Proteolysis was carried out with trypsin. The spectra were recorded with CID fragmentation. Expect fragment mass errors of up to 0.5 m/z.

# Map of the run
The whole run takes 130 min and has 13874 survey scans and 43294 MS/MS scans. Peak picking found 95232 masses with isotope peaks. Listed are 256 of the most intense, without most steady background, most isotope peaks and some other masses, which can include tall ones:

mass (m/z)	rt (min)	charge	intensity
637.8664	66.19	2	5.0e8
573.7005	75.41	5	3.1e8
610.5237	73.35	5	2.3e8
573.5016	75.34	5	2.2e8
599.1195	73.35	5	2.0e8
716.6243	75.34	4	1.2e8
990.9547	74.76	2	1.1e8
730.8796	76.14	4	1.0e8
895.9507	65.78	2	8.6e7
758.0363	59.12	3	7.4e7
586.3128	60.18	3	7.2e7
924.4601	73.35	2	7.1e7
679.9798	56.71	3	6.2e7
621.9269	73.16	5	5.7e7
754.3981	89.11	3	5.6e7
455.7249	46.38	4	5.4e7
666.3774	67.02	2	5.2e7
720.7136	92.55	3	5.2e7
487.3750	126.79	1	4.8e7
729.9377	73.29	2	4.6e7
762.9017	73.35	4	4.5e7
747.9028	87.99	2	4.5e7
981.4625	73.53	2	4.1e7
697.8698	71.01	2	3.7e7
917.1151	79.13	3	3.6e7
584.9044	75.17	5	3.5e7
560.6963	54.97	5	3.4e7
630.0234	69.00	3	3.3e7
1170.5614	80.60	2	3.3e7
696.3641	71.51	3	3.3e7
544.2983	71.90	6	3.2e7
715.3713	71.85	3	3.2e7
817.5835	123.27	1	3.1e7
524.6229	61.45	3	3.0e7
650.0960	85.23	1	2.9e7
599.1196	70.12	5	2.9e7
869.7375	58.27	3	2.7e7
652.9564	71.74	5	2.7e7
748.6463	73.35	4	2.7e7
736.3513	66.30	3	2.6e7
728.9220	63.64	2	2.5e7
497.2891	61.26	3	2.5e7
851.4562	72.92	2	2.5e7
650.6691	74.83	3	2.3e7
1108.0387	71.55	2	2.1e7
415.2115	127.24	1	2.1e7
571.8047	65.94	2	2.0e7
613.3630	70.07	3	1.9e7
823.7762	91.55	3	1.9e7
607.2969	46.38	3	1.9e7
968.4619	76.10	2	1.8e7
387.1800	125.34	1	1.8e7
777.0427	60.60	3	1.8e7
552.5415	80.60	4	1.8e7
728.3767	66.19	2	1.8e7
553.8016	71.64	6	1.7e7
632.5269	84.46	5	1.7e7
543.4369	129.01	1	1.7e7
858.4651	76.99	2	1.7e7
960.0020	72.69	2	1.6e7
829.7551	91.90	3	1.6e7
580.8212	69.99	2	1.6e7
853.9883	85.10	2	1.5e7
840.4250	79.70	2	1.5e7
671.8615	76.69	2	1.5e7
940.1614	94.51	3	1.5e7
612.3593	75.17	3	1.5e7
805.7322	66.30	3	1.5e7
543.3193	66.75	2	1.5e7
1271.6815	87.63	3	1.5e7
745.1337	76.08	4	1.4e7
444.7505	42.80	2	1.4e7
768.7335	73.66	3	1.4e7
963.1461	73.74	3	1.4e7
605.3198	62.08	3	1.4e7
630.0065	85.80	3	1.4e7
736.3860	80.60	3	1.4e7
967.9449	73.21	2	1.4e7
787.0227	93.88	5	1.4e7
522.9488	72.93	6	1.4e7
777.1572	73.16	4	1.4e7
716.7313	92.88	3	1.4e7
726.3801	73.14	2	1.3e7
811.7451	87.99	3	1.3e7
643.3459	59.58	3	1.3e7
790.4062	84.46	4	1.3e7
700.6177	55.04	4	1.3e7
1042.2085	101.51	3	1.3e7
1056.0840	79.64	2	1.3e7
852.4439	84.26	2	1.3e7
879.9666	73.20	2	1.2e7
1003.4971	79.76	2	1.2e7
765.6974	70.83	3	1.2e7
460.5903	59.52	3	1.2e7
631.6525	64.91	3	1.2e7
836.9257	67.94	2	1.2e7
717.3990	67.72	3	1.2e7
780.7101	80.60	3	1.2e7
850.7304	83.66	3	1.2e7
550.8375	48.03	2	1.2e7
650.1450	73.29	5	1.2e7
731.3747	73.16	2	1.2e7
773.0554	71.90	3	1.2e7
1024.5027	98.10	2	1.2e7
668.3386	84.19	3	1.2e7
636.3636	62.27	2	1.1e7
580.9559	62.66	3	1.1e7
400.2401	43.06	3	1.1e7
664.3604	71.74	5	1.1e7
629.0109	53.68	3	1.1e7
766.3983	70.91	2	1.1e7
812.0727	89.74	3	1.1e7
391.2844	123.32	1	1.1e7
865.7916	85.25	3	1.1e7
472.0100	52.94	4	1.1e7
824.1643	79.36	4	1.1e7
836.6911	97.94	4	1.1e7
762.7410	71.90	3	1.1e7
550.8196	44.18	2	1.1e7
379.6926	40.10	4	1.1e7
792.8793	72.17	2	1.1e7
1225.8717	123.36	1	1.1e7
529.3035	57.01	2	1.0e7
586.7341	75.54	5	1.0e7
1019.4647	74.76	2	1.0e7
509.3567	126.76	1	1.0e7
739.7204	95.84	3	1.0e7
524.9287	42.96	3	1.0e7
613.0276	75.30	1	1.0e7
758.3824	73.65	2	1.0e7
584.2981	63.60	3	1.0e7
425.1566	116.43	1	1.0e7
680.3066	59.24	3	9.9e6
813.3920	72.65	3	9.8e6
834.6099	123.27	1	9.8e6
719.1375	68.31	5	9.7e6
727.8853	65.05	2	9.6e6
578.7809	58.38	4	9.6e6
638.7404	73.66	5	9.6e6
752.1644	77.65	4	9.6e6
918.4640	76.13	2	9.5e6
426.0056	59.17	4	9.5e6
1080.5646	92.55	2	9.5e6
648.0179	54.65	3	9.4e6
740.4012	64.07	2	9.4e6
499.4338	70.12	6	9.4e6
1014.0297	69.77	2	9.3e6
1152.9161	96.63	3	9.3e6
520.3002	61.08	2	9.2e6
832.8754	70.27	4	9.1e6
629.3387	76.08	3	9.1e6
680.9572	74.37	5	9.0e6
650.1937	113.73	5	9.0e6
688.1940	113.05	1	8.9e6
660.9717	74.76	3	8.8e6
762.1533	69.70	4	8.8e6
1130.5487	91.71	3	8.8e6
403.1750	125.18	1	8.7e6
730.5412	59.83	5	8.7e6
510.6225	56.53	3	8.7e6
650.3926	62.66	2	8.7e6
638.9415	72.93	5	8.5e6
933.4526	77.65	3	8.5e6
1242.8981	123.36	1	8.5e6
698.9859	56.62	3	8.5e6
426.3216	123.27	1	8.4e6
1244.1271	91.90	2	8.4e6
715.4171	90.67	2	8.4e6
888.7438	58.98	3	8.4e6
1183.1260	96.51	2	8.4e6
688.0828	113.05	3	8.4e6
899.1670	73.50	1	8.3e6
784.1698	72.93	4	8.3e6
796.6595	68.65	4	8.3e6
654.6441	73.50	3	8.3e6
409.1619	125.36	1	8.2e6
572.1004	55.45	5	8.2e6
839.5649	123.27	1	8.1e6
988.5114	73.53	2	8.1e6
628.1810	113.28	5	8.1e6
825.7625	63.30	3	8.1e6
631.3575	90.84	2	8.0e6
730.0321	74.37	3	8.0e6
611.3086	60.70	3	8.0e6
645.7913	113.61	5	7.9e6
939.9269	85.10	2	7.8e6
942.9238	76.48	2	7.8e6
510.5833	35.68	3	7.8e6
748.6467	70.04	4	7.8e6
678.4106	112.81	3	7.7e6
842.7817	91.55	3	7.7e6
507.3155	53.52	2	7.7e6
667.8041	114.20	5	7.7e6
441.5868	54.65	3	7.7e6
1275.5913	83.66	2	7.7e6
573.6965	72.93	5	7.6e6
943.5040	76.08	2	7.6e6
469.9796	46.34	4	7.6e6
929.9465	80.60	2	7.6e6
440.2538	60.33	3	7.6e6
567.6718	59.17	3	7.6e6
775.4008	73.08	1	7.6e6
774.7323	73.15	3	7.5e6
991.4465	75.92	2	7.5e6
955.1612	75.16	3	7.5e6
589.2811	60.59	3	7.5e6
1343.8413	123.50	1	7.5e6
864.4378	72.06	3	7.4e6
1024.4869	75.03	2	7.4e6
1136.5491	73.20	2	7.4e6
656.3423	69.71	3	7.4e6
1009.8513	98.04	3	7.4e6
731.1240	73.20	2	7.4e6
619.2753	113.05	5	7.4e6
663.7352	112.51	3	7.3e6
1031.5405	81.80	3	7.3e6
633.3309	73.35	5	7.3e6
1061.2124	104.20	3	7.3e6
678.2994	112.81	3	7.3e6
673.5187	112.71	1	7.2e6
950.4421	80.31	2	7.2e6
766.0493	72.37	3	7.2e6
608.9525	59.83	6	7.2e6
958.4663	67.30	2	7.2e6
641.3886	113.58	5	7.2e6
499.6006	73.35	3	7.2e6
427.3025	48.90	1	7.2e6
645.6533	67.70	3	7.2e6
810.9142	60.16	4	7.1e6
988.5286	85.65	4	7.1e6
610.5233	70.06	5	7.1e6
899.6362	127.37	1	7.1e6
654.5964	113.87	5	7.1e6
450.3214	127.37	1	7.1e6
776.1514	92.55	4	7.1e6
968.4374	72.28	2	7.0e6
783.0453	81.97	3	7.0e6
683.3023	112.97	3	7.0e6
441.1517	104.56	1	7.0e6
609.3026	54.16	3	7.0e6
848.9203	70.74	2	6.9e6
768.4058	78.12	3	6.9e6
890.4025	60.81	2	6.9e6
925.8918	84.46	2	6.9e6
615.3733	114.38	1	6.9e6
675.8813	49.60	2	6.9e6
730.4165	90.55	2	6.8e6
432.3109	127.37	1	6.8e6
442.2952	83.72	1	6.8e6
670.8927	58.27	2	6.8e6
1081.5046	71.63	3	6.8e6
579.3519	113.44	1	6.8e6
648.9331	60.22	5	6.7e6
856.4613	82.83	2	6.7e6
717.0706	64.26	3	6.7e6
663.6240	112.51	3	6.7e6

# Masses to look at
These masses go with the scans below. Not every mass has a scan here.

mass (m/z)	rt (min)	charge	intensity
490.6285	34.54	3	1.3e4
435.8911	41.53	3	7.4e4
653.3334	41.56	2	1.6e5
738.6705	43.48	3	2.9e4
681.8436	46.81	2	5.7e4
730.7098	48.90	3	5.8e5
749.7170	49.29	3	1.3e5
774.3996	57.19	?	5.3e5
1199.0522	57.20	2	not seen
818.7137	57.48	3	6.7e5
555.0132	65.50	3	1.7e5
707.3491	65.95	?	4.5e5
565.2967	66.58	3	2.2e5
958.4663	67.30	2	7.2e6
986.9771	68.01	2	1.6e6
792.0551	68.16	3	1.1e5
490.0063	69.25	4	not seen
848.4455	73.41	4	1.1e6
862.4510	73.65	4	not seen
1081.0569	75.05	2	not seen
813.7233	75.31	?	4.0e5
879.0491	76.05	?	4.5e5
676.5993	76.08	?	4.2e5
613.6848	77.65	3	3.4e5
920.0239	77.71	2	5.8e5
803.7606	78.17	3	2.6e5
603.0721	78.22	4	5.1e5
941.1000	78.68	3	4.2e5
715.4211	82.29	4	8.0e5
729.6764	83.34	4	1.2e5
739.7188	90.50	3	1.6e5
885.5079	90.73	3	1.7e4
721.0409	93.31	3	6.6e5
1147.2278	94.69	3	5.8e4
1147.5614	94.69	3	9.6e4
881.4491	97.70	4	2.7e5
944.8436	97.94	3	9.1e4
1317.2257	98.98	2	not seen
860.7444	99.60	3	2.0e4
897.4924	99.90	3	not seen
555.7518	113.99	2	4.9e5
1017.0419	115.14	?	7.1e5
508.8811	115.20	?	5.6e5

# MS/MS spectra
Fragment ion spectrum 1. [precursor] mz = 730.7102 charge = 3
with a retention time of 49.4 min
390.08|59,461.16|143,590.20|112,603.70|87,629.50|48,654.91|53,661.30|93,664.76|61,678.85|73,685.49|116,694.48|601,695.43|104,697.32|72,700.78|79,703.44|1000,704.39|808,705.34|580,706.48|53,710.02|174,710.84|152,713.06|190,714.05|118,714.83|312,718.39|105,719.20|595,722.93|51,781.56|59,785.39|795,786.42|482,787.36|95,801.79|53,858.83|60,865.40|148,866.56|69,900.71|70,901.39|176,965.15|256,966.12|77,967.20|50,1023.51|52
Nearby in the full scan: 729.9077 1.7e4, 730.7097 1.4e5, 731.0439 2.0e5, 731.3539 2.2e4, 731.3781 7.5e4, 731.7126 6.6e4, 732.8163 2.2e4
Peak annotations: y3 390.08 | y4 461.16 | y5 590.20 | b12-H2O(2+) 603.70 | y13(2+) 703.44 | y6 718.39 | b7 785.39 | b7 isotope 786.42 | b17(2+) 901.39 | b18(2+) 965.15 | y9 1023.51
Candidate: RLLSDSLPPSTGTFQEAQSR
Reliability: 99%
Other candidates: -

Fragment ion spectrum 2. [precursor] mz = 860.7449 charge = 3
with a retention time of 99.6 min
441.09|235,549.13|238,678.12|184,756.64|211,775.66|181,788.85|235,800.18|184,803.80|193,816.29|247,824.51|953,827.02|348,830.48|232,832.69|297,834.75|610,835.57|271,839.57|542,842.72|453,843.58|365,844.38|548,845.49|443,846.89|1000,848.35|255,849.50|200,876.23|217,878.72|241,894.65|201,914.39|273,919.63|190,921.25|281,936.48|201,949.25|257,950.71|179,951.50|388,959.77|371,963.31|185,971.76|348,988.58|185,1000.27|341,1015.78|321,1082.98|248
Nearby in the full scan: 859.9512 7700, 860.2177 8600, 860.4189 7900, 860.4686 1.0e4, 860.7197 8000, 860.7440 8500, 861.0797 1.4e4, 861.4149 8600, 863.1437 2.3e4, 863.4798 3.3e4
Peak annotations: y4 549.13 | y14(2+) or y7 834.75 | b17(2+) 959.77 | y8 963.31
Candidate: ITDFSFSDFELSDLETALC[+57.0215]TIR
Reliability: 60%
Other candidates: -

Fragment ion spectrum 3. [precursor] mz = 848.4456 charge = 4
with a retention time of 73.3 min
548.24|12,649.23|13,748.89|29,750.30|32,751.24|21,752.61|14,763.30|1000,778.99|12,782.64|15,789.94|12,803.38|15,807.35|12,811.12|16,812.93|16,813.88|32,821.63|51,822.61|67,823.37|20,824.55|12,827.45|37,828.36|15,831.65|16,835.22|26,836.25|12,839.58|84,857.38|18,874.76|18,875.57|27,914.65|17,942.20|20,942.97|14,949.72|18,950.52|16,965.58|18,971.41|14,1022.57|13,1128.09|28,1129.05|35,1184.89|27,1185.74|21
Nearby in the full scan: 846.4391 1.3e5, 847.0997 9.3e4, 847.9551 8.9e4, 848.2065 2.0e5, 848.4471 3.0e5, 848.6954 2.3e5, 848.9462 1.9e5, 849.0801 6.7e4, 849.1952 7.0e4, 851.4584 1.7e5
Peak annotations: y7 750.30 | y23(3+) 839.58 | y16(2+) 875.57 | b20(2+) 1128.09 | b21(2+) 1184.89
Candidate: GLEILTDMSRPVQLSDRETLLNSATTSLNSK picked at isotope +1
Reliability: 40%
Other candidates: -

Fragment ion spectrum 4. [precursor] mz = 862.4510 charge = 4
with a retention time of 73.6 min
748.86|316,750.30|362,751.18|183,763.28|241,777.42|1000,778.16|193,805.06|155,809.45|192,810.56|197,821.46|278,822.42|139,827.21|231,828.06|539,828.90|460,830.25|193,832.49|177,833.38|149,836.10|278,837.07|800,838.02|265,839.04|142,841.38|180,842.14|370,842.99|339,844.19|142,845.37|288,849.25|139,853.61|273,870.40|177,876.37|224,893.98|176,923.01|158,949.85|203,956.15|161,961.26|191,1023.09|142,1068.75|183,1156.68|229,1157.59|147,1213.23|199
Peak annotations: no assignments
Candidate: not identified

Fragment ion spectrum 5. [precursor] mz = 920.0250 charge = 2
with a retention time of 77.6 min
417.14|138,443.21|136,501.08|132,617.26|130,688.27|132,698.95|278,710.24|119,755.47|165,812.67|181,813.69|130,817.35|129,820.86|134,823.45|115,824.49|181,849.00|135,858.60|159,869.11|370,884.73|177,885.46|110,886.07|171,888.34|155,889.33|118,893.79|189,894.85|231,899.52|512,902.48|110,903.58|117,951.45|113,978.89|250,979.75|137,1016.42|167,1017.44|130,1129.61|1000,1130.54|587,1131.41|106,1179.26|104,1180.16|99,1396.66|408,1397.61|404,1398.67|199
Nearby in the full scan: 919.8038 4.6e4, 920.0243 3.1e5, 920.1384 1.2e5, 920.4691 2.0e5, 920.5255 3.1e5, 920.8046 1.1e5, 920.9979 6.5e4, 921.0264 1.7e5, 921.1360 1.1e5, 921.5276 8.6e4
Peak annotations: y3 417.14 | b4 443.21 | y5 617.26 | y6 688.27 | y13(2+) 698.95 | b7 710.24 | y14(2+) 755.47 | y7 817.35 | y15(2+) 820.86 | b8 823.45 | y8 888.34 | b9 951.45 | y9 1016.42 | y9 isotope 1017.44 | y10 1129.61 | y10 isotope 1130.54 | y13 1396.66 | y13 isotope 1397.61
Candidate: VVMLPVAIQAEATVELR
Reliability: 99%
Other candidates: -

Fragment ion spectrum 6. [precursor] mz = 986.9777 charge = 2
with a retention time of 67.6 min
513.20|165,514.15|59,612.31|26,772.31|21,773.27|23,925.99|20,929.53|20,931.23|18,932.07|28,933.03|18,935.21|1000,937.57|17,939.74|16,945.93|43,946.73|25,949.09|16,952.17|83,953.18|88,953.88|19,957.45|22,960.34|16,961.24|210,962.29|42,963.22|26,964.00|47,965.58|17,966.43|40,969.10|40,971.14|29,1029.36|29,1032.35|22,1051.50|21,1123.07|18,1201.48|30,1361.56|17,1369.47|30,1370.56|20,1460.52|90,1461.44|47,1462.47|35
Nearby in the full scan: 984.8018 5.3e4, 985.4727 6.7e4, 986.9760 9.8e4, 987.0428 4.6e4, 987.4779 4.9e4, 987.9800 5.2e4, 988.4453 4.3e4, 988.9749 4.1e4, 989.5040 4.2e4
Peak annotations: y4 513.20 | y4 isotope 514.15 | y5 612.31 | y6 772.31 | b10 1201.48 | b11 1361.56 | b12 1460.52 | b12 isotope 1461.44
Candidate: [+57.0215]-IILDC[+57.0215]GEDDLC[+57.0215]VPQLR
Reliability: 35%
Other candidates: -

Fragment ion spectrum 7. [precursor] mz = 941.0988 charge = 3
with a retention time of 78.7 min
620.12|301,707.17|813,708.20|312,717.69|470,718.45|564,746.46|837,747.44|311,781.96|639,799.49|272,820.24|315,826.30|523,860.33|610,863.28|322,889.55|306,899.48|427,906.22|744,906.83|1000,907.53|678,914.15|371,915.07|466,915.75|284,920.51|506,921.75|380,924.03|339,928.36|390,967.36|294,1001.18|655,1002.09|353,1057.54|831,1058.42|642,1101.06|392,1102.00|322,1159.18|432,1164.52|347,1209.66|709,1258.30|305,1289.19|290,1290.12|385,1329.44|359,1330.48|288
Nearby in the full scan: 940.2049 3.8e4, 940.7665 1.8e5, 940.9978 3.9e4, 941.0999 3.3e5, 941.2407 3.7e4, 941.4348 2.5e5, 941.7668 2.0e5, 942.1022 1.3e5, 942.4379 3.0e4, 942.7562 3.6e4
Peak annotations: y5 620.12 | y6 707.17 | y6 isotope 708.20 | y12(2+) 717.69 | y13(2+) 746.46 | y14(2+) 781.96 | y7 820.24 | b16(2+) 863.28 | b8 928.36 | y8 967.36 | b18(2+) 1001.18 | b19(2+) 1057.54 | b20(2+) 1101.06 | b11 1258.30 | b23(2+) 1289.19 | b12 1329.44 | b12 isotope 1330.48
Candidate: AIHM[+15.9949]ALDC[+57.0215]C[+57.0215]GIAGPLEQFISDTC[+57.0215]PK picked at isotope +1
Reliability: 90%
Other candidates: -

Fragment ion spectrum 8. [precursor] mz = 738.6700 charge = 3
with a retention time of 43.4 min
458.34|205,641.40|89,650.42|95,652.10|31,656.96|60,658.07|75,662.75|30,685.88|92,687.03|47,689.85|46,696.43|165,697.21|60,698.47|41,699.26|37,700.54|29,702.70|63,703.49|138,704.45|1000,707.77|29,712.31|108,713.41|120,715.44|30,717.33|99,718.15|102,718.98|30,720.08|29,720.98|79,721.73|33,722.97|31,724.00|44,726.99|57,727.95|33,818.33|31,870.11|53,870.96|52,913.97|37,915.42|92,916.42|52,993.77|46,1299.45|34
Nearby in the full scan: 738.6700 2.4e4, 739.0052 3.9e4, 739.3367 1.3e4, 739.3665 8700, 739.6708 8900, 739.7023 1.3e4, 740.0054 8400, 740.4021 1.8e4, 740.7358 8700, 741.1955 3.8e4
Peak annotations: y8(2+) or b4-H2O 458.34 | b12-H2O(2+) 641.40 | b12(2+) 650.42 | y6-H2O 703.49 | y6-NH3 704.45 | b7 717.33 | y7 818.33 | y16(2+) 870.11 | y8 915.42 | y8 isotope 916.42 | b12 1299.45
Candidate: LDC[+57.0215]SPSGHWTGTPPTC[+57.0215]EAIK
Reliability: 90%
Other candidates: -

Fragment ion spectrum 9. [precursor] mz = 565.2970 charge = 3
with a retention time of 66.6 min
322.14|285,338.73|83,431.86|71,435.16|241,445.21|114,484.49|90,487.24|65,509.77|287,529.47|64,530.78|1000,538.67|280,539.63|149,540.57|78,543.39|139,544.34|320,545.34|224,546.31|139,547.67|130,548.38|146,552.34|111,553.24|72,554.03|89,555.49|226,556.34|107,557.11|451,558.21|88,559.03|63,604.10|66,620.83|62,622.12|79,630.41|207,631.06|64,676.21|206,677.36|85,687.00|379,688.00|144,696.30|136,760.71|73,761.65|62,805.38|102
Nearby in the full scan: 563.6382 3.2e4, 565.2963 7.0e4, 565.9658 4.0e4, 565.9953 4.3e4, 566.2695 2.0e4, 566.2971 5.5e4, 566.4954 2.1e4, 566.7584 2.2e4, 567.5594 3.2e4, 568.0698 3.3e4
Peak annotations: y2 322.14 | y5(2+) 338.73 | y3 435.16 | b7(2+) 445.21 | b8(2+) 509.77 | y8-H2O(2+) 530.78 | b9-H2O(2+) 557.11 | y9(2+) 604.10 | b10(2+) 630.41 | y5 676.21 | y5 isotope 677.36 | b11(2+) 687.00 | y6 805.38
Candidate: KMLDQC[+57.0215]LELQLFR
Reliability: 99%
Other candidates: -

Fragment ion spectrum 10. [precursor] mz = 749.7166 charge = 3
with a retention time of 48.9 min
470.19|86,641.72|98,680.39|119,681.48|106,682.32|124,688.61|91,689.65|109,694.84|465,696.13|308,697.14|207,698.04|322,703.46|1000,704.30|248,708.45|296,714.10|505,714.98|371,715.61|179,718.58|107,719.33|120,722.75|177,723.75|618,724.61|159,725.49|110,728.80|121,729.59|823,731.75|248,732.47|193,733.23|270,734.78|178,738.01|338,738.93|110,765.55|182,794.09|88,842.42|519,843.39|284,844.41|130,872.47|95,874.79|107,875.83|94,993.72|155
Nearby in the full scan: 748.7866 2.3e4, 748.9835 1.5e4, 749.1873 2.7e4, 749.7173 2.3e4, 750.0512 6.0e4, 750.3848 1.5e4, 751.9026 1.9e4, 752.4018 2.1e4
Peak annotations: no assignments
Candidate: no reliable match

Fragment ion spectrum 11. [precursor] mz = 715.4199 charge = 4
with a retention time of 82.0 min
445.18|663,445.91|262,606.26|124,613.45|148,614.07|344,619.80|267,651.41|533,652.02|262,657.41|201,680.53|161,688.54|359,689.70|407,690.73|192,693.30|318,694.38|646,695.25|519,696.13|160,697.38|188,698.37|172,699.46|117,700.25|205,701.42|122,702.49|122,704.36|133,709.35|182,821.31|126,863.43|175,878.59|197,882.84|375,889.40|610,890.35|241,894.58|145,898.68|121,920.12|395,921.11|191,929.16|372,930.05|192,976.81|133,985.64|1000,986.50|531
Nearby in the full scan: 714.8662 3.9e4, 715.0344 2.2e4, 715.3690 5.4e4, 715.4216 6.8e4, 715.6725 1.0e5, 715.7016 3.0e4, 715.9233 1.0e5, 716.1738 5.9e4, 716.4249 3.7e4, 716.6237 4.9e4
Peak annotations: y5 606.26 | y6 693.30 | b12(2+) 694.38 | b15(2+) 878.59 | y8 889.40 | y8 isotope 890.35 | b16(2+) 929.16 | b17-H2O(2+) 976.81 | b17(2+) 985.64
Candidate: LVNLQHLDLLNNRLVTLPVSFAQLK
Reliability: 90%
Other candidates: -

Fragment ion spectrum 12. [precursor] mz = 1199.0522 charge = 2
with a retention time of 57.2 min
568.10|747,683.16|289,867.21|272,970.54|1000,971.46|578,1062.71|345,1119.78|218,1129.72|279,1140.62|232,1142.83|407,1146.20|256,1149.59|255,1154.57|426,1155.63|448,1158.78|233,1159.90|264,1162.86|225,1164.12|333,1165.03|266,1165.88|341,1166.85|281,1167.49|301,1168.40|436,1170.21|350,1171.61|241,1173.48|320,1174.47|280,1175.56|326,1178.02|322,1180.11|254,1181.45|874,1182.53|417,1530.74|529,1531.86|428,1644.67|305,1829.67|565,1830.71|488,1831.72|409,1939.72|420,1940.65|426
Peak annotations: y4 568.10 | y5 683.16 | y7 867.21 | y16(2+) 970.54 | y18(2+) 1062.71 | y19(2+) 1142.83 | b10 1181.45 | b10 isotope 1182.53 | b13 1530.74 | b13 isotope 1531.86 | b16 1829.67 | b16 isotope 1830.71 | y16 1939.72 | y16 isotope 1940.65
Candidate: LC[+57.0215]AIPNLRENYGELADC[+57.0215]C[+57.0215]TK
Reliability: 90%
Other candidates: -

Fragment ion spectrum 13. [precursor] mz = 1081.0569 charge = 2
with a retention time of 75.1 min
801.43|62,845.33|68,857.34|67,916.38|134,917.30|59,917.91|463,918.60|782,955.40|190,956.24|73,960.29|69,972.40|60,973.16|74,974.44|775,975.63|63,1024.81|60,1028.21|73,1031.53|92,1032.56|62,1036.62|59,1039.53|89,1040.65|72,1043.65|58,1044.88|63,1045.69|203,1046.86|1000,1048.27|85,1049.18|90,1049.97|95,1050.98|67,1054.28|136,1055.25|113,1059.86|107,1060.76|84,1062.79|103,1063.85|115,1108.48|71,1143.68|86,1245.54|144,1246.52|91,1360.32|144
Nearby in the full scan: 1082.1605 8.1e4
Peak annotations: y7 801.43 | b7 857.34 | y8 916.38 | y8 isotope 917.30 | y9 1031.53 | y9 isotope 1032.56 | b10 1245.54 | b10 isotope 1246.52 | b11 1360.32
Candidate: IETELRDIC[+57.0215]N[+0.9840]DVLSLLEK
Reliability: 85%
Other candidates: -

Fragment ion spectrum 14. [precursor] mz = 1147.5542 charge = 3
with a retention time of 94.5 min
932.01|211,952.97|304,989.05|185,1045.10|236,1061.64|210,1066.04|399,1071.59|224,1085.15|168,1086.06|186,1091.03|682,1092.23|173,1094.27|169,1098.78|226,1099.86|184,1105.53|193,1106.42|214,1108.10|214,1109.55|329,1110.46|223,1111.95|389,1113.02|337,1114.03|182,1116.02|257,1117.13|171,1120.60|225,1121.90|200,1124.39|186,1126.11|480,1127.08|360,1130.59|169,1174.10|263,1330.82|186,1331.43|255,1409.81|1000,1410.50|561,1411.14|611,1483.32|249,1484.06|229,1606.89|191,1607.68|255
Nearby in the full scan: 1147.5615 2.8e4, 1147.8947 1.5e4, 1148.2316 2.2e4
Peak annotations: y17(2+) 989.05 | y19(2+) or b19(2+) 1109.55 | y20(2+) 1174.10 | y23(2+) 1331.43 | y25(2+) 1410.50 | y26(2+) 1484.06 | y28(2+) 1607.68
Candidate: INSC[+57.0215]FSANTVEQIIENLRQDGSPFAIEQ[+0.9840]MK
Reliability: 25%
Other candidates: INSC[+57.0215]FSANTVEQIIEN[+0.9840]LRQDGSPFAIEQMK (confidence 20%); INSC[+57.0215]FSANTVEQ[+0.9840]IIENLRQDGSPFAIEQMK (confidence 15%); INSC[+57.0215]FSANTVEQIIENLRQ[+0.9840]DGSPFAIEQMK (confidence 10%)
The site of the modification is ambiguous.

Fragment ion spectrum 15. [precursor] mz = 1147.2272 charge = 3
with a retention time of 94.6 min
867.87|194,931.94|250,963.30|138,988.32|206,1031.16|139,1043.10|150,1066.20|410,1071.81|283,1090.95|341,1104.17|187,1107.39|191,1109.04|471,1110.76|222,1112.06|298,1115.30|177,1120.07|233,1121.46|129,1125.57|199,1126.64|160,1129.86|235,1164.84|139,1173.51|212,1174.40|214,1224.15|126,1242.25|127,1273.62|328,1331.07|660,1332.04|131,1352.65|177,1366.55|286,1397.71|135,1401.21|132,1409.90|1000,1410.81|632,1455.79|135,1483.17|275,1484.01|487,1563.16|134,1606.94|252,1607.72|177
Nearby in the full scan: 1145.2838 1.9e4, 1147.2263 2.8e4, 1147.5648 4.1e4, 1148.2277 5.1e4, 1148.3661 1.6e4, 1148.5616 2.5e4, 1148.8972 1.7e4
Peak annotations: y15(2+) 867.87 | y16(2+) 931.94 | y8 963.30 | y28(3+) 1071.81 | y10 1107.39 | y19(2+) 1109.04 | y20(2+) 1173.51 | y22(2+) 1273.62 | y23(2+) 1331.07 | y24(2+) 1366.55 | y25(2+) 1409.90 | y26(2+) 1483.17 | y27(2+) 1563.16 | y28(2+) 1606.94
Candidate: INSC[+57.0215]FSANTVEQIIENLRQDGSPFAIEQMK
Reliability: 90%
Other candidates: -

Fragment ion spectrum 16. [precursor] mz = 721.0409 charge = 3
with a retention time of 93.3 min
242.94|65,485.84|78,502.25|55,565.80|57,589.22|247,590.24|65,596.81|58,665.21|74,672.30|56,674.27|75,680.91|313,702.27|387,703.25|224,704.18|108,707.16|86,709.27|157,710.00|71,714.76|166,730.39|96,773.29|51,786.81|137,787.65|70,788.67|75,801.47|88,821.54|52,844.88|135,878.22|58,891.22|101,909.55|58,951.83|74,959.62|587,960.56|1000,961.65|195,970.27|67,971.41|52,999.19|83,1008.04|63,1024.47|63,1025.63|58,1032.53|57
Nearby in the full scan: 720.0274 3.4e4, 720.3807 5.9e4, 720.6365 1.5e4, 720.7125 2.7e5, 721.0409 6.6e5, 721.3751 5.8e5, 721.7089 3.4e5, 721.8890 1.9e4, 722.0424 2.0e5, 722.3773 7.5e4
Peak annotations: b2 242.94 | b8(2+) 485.84 | y4 502.25 | b9(2+) 565.80 | y5 589.22 | y5 isotope 590.24 | b11(2+) 680.91 | y6 702.27 | y6 isotope 703.25 | b12(2+) 730.39 | b13(2+) 786.81 | y7 801.47 | y14(2+) 844.88 | y15(2+) 909.55 | y16(2+) 959.62 | b8 970.27 | b8 isotope 971.41 | b17(2+) 1008.04 | y17(2+) 1024.47
Candidate: IETELRDIC[+57.0215]N[+0.9840]DVLSLLEK
Reliability: 90%
Other candidates: -

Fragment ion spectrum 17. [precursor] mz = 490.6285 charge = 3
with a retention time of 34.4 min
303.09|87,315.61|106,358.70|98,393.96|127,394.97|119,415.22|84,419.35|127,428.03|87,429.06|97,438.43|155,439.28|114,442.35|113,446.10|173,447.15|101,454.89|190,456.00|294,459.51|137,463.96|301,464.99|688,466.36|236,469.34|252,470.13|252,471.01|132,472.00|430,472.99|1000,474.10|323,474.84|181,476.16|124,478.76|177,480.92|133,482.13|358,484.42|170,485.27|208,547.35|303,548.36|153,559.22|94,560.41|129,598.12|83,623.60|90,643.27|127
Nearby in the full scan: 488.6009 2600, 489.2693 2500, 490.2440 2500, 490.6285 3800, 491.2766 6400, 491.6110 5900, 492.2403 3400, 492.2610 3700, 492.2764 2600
Peak annotations: y10(2+) 547.35 | y5 559.22 | b10(2+) 598.12
Candidate: [+57.0215]-YRPRAPIIAVTR
Reliability: 55%
Other candidates: -

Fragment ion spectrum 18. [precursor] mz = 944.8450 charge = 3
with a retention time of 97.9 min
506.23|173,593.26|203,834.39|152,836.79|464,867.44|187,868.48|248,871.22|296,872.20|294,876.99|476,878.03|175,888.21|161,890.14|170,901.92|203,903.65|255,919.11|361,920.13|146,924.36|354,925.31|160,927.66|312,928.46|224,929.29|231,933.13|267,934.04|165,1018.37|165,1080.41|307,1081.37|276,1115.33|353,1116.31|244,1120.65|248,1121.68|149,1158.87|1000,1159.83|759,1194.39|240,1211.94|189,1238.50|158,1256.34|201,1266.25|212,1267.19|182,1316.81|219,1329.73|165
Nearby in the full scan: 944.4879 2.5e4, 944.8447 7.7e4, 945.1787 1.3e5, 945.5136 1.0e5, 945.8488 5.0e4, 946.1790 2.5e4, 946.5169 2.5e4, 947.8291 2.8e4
Peak annotations: y4 506.23 | y5 593.26 | y7 834.39 | b17(2+) 876.99 | y15(2+) 890.14 | y9 1080.41 | b21(2+) 1120.65 | y20(2+) 1158.87 | y21(2+) 1194.39 | b24(2+) 1256.34 | y23(2+) 1266.25 | y24(2+) 1316.81 | b25(2+) 1329.73
Candidate: SLTGSAPPLTEKEVENVFVQLSLAFR
Reliability: 99%
Other candidates: -

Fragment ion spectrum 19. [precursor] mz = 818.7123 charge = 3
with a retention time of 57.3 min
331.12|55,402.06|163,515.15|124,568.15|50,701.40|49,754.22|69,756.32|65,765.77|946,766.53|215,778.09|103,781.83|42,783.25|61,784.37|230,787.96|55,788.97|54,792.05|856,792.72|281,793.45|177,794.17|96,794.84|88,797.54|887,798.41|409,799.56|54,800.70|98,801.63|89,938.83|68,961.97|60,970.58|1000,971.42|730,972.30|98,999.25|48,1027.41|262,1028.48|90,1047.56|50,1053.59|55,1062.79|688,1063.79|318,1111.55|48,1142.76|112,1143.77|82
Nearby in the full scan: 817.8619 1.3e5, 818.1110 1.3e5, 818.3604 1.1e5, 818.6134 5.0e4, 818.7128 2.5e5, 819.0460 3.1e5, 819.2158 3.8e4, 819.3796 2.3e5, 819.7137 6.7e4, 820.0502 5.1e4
Peak annotations: b2 331.12 | b3 402.06 | b4 515.15 | y4 568.15 | b11(2+) 701.40 | y6 754.22 | b13(2+) 794.17 | y16(2+) 970.58 | y17(2+) 1027.41 | y18(2+) 1062.79 | y19(2+) 1142.76
Candidate: [+57.0215]-LC[+57.0215]AIPNLRENYGELADC[+57.0215]C[+57.0215]TK
Reliability: 40%
Other candidates: -

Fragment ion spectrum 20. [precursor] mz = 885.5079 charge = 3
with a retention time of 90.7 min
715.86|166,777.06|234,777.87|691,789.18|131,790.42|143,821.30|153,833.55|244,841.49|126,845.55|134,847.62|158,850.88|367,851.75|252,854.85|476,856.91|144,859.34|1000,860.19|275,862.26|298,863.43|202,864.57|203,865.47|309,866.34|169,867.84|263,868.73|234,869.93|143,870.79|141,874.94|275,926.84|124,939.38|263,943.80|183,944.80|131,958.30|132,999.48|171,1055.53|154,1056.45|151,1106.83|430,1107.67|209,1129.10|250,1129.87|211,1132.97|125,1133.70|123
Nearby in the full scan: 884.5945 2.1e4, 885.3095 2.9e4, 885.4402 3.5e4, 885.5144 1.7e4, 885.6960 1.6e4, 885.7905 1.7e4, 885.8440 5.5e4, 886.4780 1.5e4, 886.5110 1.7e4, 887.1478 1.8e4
Peak annotations: y7-NH3 845.55 | y18(2+) 1055.53 | y19(2+) 1129.10
Candidate: AINVFISANRLIHQTNLILQTFK
Reliability: 90%
Other candidates: -

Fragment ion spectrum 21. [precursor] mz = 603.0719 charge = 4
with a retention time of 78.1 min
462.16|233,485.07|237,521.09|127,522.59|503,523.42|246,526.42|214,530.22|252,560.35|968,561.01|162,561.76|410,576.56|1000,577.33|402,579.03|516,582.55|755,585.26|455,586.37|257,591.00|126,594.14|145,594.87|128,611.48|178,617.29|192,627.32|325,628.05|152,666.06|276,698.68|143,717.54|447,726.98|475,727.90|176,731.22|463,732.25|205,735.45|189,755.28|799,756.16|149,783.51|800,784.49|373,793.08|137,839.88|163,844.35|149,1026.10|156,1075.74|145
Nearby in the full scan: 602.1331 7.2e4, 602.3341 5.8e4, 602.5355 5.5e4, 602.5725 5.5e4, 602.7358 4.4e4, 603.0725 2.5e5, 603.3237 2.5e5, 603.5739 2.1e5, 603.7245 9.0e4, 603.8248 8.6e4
Peak annotations: b8(2+) 462.16 | b13(3+) 485.07 | b14(3+) 522.59 | b9(2+) 526.42 | y6 530.22 | b15(3+) 560.35 | b10(2+) 561.76 | y12(2+) 594.87 | b11(2+) 611.48 | y7 617.29 | b17(3+) 627.32 | b21(3+) 717.54 | b13(2+) 726.98 | y8 731.22 | y8 isotope 732.25 | b22(3+) 755.28 | b14(2+) 783.51 | b15(2+) 839.88 | y9 844.35 | b20(2+) 1026.10 | b21(2+) 1075.74
Candidate: RHENSSLVQAVC[+57.0215]ALLNSGGGVIK
Reliability: 99%
Other candidates: -

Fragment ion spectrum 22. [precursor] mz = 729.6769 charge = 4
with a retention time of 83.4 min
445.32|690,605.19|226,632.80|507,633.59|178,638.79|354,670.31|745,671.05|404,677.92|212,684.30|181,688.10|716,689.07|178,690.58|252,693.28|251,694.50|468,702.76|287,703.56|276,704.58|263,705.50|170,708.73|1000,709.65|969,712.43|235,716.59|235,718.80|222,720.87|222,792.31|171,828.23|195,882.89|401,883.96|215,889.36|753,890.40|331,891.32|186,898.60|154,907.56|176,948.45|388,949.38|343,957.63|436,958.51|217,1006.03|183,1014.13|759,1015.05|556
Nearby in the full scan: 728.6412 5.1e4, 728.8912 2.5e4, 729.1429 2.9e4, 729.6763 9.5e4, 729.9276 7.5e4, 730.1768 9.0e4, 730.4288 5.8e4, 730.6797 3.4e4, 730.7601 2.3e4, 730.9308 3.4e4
Peak annotations: no assignments
Candidate: no confident match

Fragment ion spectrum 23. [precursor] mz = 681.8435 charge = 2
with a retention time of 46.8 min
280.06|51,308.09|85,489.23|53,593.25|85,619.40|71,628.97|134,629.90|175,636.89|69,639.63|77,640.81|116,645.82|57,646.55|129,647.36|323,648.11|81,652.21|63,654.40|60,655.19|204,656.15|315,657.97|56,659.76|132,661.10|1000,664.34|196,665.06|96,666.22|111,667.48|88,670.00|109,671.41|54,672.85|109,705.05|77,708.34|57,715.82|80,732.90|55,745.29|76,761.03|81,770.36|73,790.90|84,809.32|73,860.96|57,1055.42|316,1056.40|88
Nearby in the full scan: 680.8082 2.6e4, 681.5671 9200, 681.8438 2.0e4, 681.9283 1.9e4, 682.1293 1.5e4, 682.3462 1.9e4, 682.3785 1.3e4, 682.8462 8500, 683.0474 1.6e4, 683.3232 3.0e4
Peak annotations: a2 280.06 | b2 308.09 | y5 593.25 | b5 655.19 | precursor-H2O(2+) 672.85 | y6 708.34 | b6 770.36 | b7-H2O 809.32 | y9 1055.42 | y9 isotope 1056.40
Candidate: [+57.0215]-HIVTFDGQNFK
Reliability: 25%
Other candidates: H[+57.0215]IVTFDGQNFK (confidence 10%)
The site of the modification is ambiguous.

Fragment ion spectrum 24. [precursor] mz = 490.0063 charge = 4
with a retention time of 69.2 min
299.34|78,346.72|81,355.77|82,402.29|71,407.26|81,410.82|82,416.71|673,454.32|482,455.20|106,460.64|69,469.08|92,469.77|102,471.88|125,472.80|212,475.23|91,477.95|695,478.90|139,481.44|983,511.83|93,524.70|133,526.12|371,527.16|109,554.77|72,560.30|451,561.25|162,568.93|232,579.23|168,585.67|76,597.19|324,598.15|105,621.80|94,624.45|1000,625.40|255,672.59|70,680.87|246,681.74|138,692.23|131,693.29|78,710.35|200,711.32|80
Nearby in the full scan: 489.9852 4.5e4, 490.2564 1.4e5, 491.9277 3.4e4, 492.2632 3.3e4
Peak annotations: y5(2+) 299.34 | y6(2+) 355.77 | b10(3+) 416.71 | b11(3+) 454.32 | b12(3+) 477.95 | b8(2+) 524.70 | y4 526.12 | y4 isotope 527.16 | b9(2+) 560.30 | y5-H2O 579.23 | y5 597.19 | y5 isotope 598.15 | b10(2+) 624.45 | b11(2+) 680.87 | y6 710.35 | y6 isotope 711.32
Candidate: KEFRQMVEAQLATFMK
Reliability: 99%
Other candidates: -

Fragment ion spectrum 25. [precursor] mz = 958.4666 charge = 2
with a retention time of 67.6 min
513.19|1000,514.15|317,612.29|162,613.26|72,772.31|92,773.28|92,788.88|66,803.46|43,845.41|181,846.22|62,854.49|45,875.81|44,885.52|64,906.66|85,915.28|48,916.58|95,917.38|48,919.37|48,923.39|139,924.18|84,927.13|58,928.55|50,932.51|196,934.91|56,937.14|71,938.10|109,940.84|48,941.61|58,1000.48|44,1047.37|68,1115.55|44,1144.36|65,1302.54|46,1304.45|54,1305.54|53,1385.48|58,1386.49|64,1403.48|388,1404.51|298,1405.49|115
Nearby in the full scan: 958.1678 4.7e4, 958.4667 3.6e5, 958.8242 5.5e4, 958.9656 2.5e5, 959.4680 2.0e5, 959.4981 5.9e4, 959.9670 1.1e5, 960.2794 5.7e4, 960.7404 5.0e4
Peak annotations: y4 513.19 | y4 isotope 514.15 | y5 612.29 | y5 isotope 613.26 | y6 772.31 | a7 773.28 | y13(2+) 788.88 | y14(2+) 845.41 | y7 885.52 | y8 1000.48 | y9 1115.55 | b10 1144.36 | b11 1304.45 | b11 isotope 1305.54 | b12-H2O 1385.48 | b12-NH3 1386.49 | b12 1403.48 | b12 isotope 1404.51
Candidate: IILDC[+57.0215]GEDDLC[+57.0215]VPQLR
Reliability: 99%
Other candidates: -

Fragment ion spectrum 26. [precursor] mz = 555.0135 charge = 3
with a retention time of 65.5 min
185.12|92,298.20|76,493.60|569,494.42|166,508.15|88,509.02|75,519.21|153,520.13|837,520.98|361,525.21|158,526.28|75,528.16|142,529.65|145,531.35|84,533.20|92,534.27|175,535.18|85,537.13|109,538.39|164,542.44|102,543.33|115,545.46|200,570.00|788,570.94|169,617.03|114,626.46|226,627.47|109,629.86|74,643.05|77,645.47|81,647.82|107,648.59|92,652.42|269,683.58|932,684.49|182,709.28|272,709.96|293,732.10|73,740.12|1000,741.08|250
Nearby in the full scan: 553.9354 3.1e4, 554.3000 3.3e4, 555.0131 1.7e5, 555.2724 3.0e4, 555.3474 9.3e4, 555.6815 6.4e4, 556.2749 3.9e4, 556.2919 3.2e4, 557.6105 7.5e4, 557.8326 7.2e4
Peak annotations: b2 185.12 | b3 298.20 | y12(3+) 493.60 | y8(2+) 520.13 | b5 525.21 | y9(2+) 570.00 | y10(2+) 626.46 | y11(2+) 683.58 | y12(2+) 740.12
Candidate: ALLNLVPVQKE[+57.0215]LLR
Reliability: 25%
Other candidates: ALLNLVPVQK[+57.0215]ELLR (confidence 15%)
The site of the modification is ambiguous.

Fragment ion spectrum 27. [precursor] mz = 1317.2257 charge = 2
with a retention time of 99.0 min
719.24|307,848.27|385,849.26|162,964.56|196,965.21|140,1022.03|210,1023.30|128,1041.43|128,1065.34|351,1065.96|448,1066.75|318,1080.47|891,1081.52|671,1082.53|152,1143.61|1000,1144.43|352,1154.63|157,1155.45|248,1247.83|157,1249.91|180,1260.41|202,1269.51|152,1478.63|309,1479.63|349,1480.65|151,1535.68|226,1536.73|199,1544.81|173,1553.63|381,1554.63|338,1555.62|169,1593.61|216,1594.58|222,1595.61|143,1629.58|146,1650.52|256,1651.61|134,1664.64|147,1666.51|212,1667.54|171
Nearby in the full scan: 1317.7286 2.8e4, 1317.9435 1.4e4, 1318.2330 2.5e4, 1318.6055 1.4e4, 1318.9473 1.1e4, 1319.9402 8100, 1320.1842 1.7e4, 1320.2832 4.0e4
Peak annotations: b10-NH3 1023.30 | y9 1080.47 | y9 isotope 1081.52 | b11 1155.45 | y13 1478.63 | y13 isotope 1479.63 | b15-H2O 1535.68 | b15-H2O isotope 1536.73 | b15 1553.63 | b15 isotope 1554.63 | y14 1593.61 | y14 isotope 1594.58 | y15 1664.64
Candidate: VQSLVDTILADPDSVPPIDVLWIK
Reliability: 60%
Other candidates: -

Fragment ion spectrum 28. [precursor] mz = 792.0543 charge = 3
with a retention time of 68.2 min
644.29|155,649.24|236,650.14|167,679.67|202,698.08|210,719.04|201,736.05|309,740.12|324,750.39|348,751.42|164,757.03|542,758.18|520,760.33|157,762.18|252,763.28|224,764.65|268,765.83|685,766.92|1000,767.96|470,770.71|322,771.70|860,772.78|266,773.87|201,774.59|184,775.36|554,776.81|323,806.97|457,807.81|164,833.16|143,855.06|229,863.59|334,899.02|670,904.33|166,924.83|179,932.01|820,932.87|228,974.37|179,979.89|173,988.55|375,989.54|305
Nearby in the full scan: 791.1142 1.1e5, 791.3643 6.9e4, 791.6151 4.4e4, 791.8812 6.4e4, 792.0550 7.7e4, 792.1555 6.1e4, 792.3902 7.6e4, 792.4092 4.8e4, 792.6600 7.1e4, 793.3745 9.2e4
Peak annotations: y5 649.24 | b13(2+) 736.05 | y13(2+) 740.12 | y6 762.18 | b14(2+) 771.70 | b15(2+) 806.97 | y7 833.16 | b16(2+) 863.59 | y8 904.33 | y16(2+) 924.83
Candidate: [+57.0215]-DKAPGQLEC[+57.0215]ETAIAALNSC[+57.0215]LR
Reliability: 35%
Other candidates: -

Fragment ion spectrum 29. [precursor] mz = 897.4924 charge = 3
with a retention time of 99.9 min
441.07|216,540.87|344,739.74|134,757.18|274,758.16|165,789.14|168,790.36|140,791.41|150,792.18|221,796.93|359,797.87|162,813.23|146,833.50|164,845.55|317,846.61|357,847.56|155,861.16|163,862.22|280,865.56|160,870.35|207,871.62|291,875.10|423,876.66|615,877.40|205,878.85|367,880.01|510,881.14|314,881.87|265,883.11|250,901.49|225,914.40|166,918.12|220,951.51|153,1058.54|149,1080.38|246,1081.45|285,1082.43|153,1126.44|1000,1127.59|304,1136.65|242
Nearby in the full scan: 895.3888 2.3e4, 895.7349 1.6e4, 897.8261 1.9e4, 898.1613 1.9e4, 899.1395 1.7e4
Peak annotations: no assignments
Candidate: not identified

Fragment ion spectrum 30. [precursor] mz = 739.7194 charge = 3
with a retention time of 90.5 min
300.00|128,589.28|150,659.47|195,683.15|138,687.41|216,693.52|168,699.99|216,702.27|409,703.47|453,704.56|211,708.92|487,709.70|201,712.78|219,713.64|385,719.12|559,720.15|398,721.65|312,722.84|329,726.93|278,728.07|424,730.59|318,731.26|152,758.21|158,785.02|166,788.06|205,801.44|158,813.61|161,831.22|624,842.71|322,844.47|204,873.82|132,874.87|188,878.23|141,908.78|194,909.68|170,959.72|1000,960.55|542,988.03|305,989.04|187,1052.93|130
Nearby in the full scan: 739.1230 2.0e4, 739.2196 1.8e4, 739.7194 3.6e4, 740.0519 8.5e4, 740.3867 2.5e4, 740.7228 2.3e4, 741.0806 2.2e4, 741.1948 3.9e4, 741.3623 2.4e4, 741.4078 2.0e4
Compared with scan 16, this peptide measures about 56.04 Da heavier. Shared peaks include scan 16's y5, y6, y7, y14(2+) and y16(2+). Shifted by that mass, divided by the ion's charge: that scan's b11(2+) to 708.92, b12(2+) to 758.21.
Peak annotations: b2 300.00 | y5 589.28 | y17(3+) 683.15 | b11-H2O(2+) 699.99 | y6 702.27 | b11(2+) 708.92 | b12(2+) 758.21 | y13(2+) 788.06 | y7 801.44 | y14(2+) 844.47 | y15(2+) 908.78 | y16(2+) 959.72
Candidate: [+57.0215]-IETELRDIC[+57.0215]NDVLSLLEK
Reliability: 60%
Other candidates: IE[+57.0215]TELRDIC[+57.0215]NDVLSLLEK (confidence 30%)
The site of the modification is ambiguous.

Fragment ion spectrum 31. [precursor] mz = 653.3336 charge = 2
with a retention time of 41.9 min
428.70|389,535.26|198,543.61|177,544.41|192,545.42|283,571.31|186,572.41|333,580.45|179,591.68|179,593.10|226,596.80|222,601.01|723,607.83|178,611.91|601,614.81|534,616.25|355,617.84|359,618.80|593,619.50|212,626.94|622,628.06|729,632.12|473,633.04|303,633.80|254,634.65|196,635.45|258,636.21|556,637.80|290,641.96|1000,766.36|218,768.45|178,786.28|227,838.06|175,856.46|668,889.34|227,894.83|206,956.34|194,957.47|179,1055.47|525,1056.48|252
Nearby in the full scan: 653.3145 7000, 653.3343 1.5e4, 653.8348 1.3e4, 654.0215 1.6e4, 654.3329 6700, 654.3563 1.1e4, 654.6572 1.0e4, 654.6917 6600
Peak annotations: y7(2+) 428.70 | b5-H2O or b10(2+) 580.45 | y5 593.10 | y8 956.34 | y9 1055.47 | y9 isotope 1056.48
Candidate: HIVTFDGQNFK
Reliability: 90%
Other candidates: -

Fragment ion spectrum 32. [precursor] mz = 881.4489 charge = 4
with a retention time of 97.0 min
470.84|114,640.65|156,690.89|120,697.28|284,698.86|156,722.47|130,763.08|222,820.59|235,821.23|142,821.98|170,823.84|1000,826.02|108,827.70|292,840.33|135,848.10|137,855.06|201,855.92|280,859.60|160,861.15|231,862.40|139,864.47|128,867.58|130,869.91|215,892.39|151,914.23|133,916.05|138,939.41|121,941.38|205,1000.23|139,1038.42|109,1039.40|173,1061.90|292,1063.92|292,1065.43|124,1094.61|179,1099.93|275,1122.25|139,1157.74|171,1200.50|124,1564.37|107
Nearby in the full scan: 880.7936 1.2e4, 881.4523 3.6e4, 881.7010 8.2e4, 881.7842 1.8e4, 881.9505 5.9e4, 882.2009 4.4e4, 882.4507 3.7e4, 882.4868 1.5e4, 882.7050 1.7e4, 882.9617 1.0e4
Peak annotations: y13(2+) 697.28 | y14(2+) 763.08 | y22(3+) 823.84 | y15(2+) 827.70 | y16(2+) 892.39 | y9 939.41 | y17(2+) 941.38 | b18(2+) 1000.23 | y29(3+) 1061.90 | y19(2+) 1063.92 | b19(2+) 1065.43 | b20(2+) 1122.25
Candidate: LNIGDLQATKETIEDVEEMLNNLPGVTSVHSR
Reliability: 90%
Other candidates: -

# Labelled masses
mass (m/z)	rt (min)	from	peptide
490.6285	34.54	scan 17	[+57.0215]-YRPRAPIIAVTR (uncertain)
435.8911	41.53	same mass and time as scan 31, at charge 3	HIVTFDGQNFK
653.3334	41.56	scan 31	HIVTFDGQNFK
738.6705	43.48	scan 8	LDC[+57.0215]SPSGHWTGTPPTC[+57.0215]EAIK
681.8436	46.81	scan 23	[+57.0215]-HIVTFDGQNFK (only a guess)
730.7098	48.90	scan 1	RLLSDSLPPSTGTFQEAQSR
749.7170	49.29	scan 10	unknown
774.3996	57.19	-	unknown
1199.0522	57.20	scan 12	LC[+57.0215]AIPNLRENYGELADC[+57.0215]C[+57.0215]TK
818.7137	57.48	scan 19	[+57.0215]-LC[+57.0215]AIPNLRENYGELADC[+57.0215]C[+57.0215]TK (only a guess)
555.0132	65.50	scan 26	ALLNLVPVQKE[+57.0215]LLR (only a guess)
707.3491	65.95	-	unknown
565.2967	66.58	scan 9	KMLDQC[+57.0215]LELQLFR
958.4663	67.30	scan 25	IILDC[+57.0215]GEDDLC[+57.0215]VPQLR
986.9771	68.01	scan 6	[+57.0215]-IILDC[+57.0215]GEDDLC[+57.0215]VPQLR (only a guess)
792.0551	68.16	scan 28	[+57.0215]-DKAPGQLEC[+57.0215]ETAIAALNSC[+57.0215]LR (only a guess)
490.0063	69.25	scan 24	KEFRQMVEAQLATFMK
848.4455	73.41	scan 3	GLEILTDMSRPVQLSDRETLLNSATTSLNSK picked at isotope +1 (only a guess)
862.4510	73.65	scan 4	unknown
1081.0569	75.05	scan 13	IETELRDIC[+57.0215]N[+0.9840]DVLSLLEK
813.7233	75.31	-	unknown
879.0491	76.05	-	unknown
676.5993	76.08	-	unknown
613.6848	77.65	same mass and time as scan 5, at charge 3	VVMLPVAIQAEATVELR
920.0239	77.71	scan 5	VVMLPVAIQAEATVELR
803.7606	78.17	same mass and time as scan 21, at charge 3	RHENSSLVQAVC[+57.0215]ALLNSGGGVIK
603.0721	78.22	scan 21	RHENSSLVQAVC[+57.0215]ALLNSGGGVIK
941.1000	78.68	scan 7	AIHM[+15.9949]ALDC[+57.0215]C[+57.0215]GIAGPLEQFISDTC[+57.0215]PK picked at isotope +1
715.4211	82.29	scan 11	LVNLQHLDLLNNRLVTLPVSFAQLK
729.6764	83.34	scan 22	unknown
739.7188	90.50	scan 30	[+57.0215]-IETELRDIC[+57.0215]NDVLSLLEK (site uncertain)
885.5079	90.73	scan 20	AINVFISANRLIHQTNLILQTFK
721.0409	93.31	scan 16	IETELRDIC[+57.0215]N[+0.9840]DVLSLLEK
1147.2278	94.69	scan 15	INSC[+57.0215]FSANTVEQIIENLRQDGSPFAIEQMK
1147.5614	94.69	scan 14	INSC[+57.0215]FSANTVEQIIENLRQDGSPFAIEQ[+0.9840]MK (only a guess)
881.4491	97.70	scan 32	LNIGDLQATKETIEDVEEMLNNLPGVTSVHSR
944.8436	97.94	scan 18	SLTGSAPPLTEKEVENVFVQLSLAFR
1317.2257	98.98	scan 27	VQSLVDTILADPDSVPPIDVLWIK (uncertain)
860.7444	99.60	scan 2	ITDFSFSDFELSDLETALC[+57.0215]TIR (uncertain)
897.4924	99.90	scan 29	unknown
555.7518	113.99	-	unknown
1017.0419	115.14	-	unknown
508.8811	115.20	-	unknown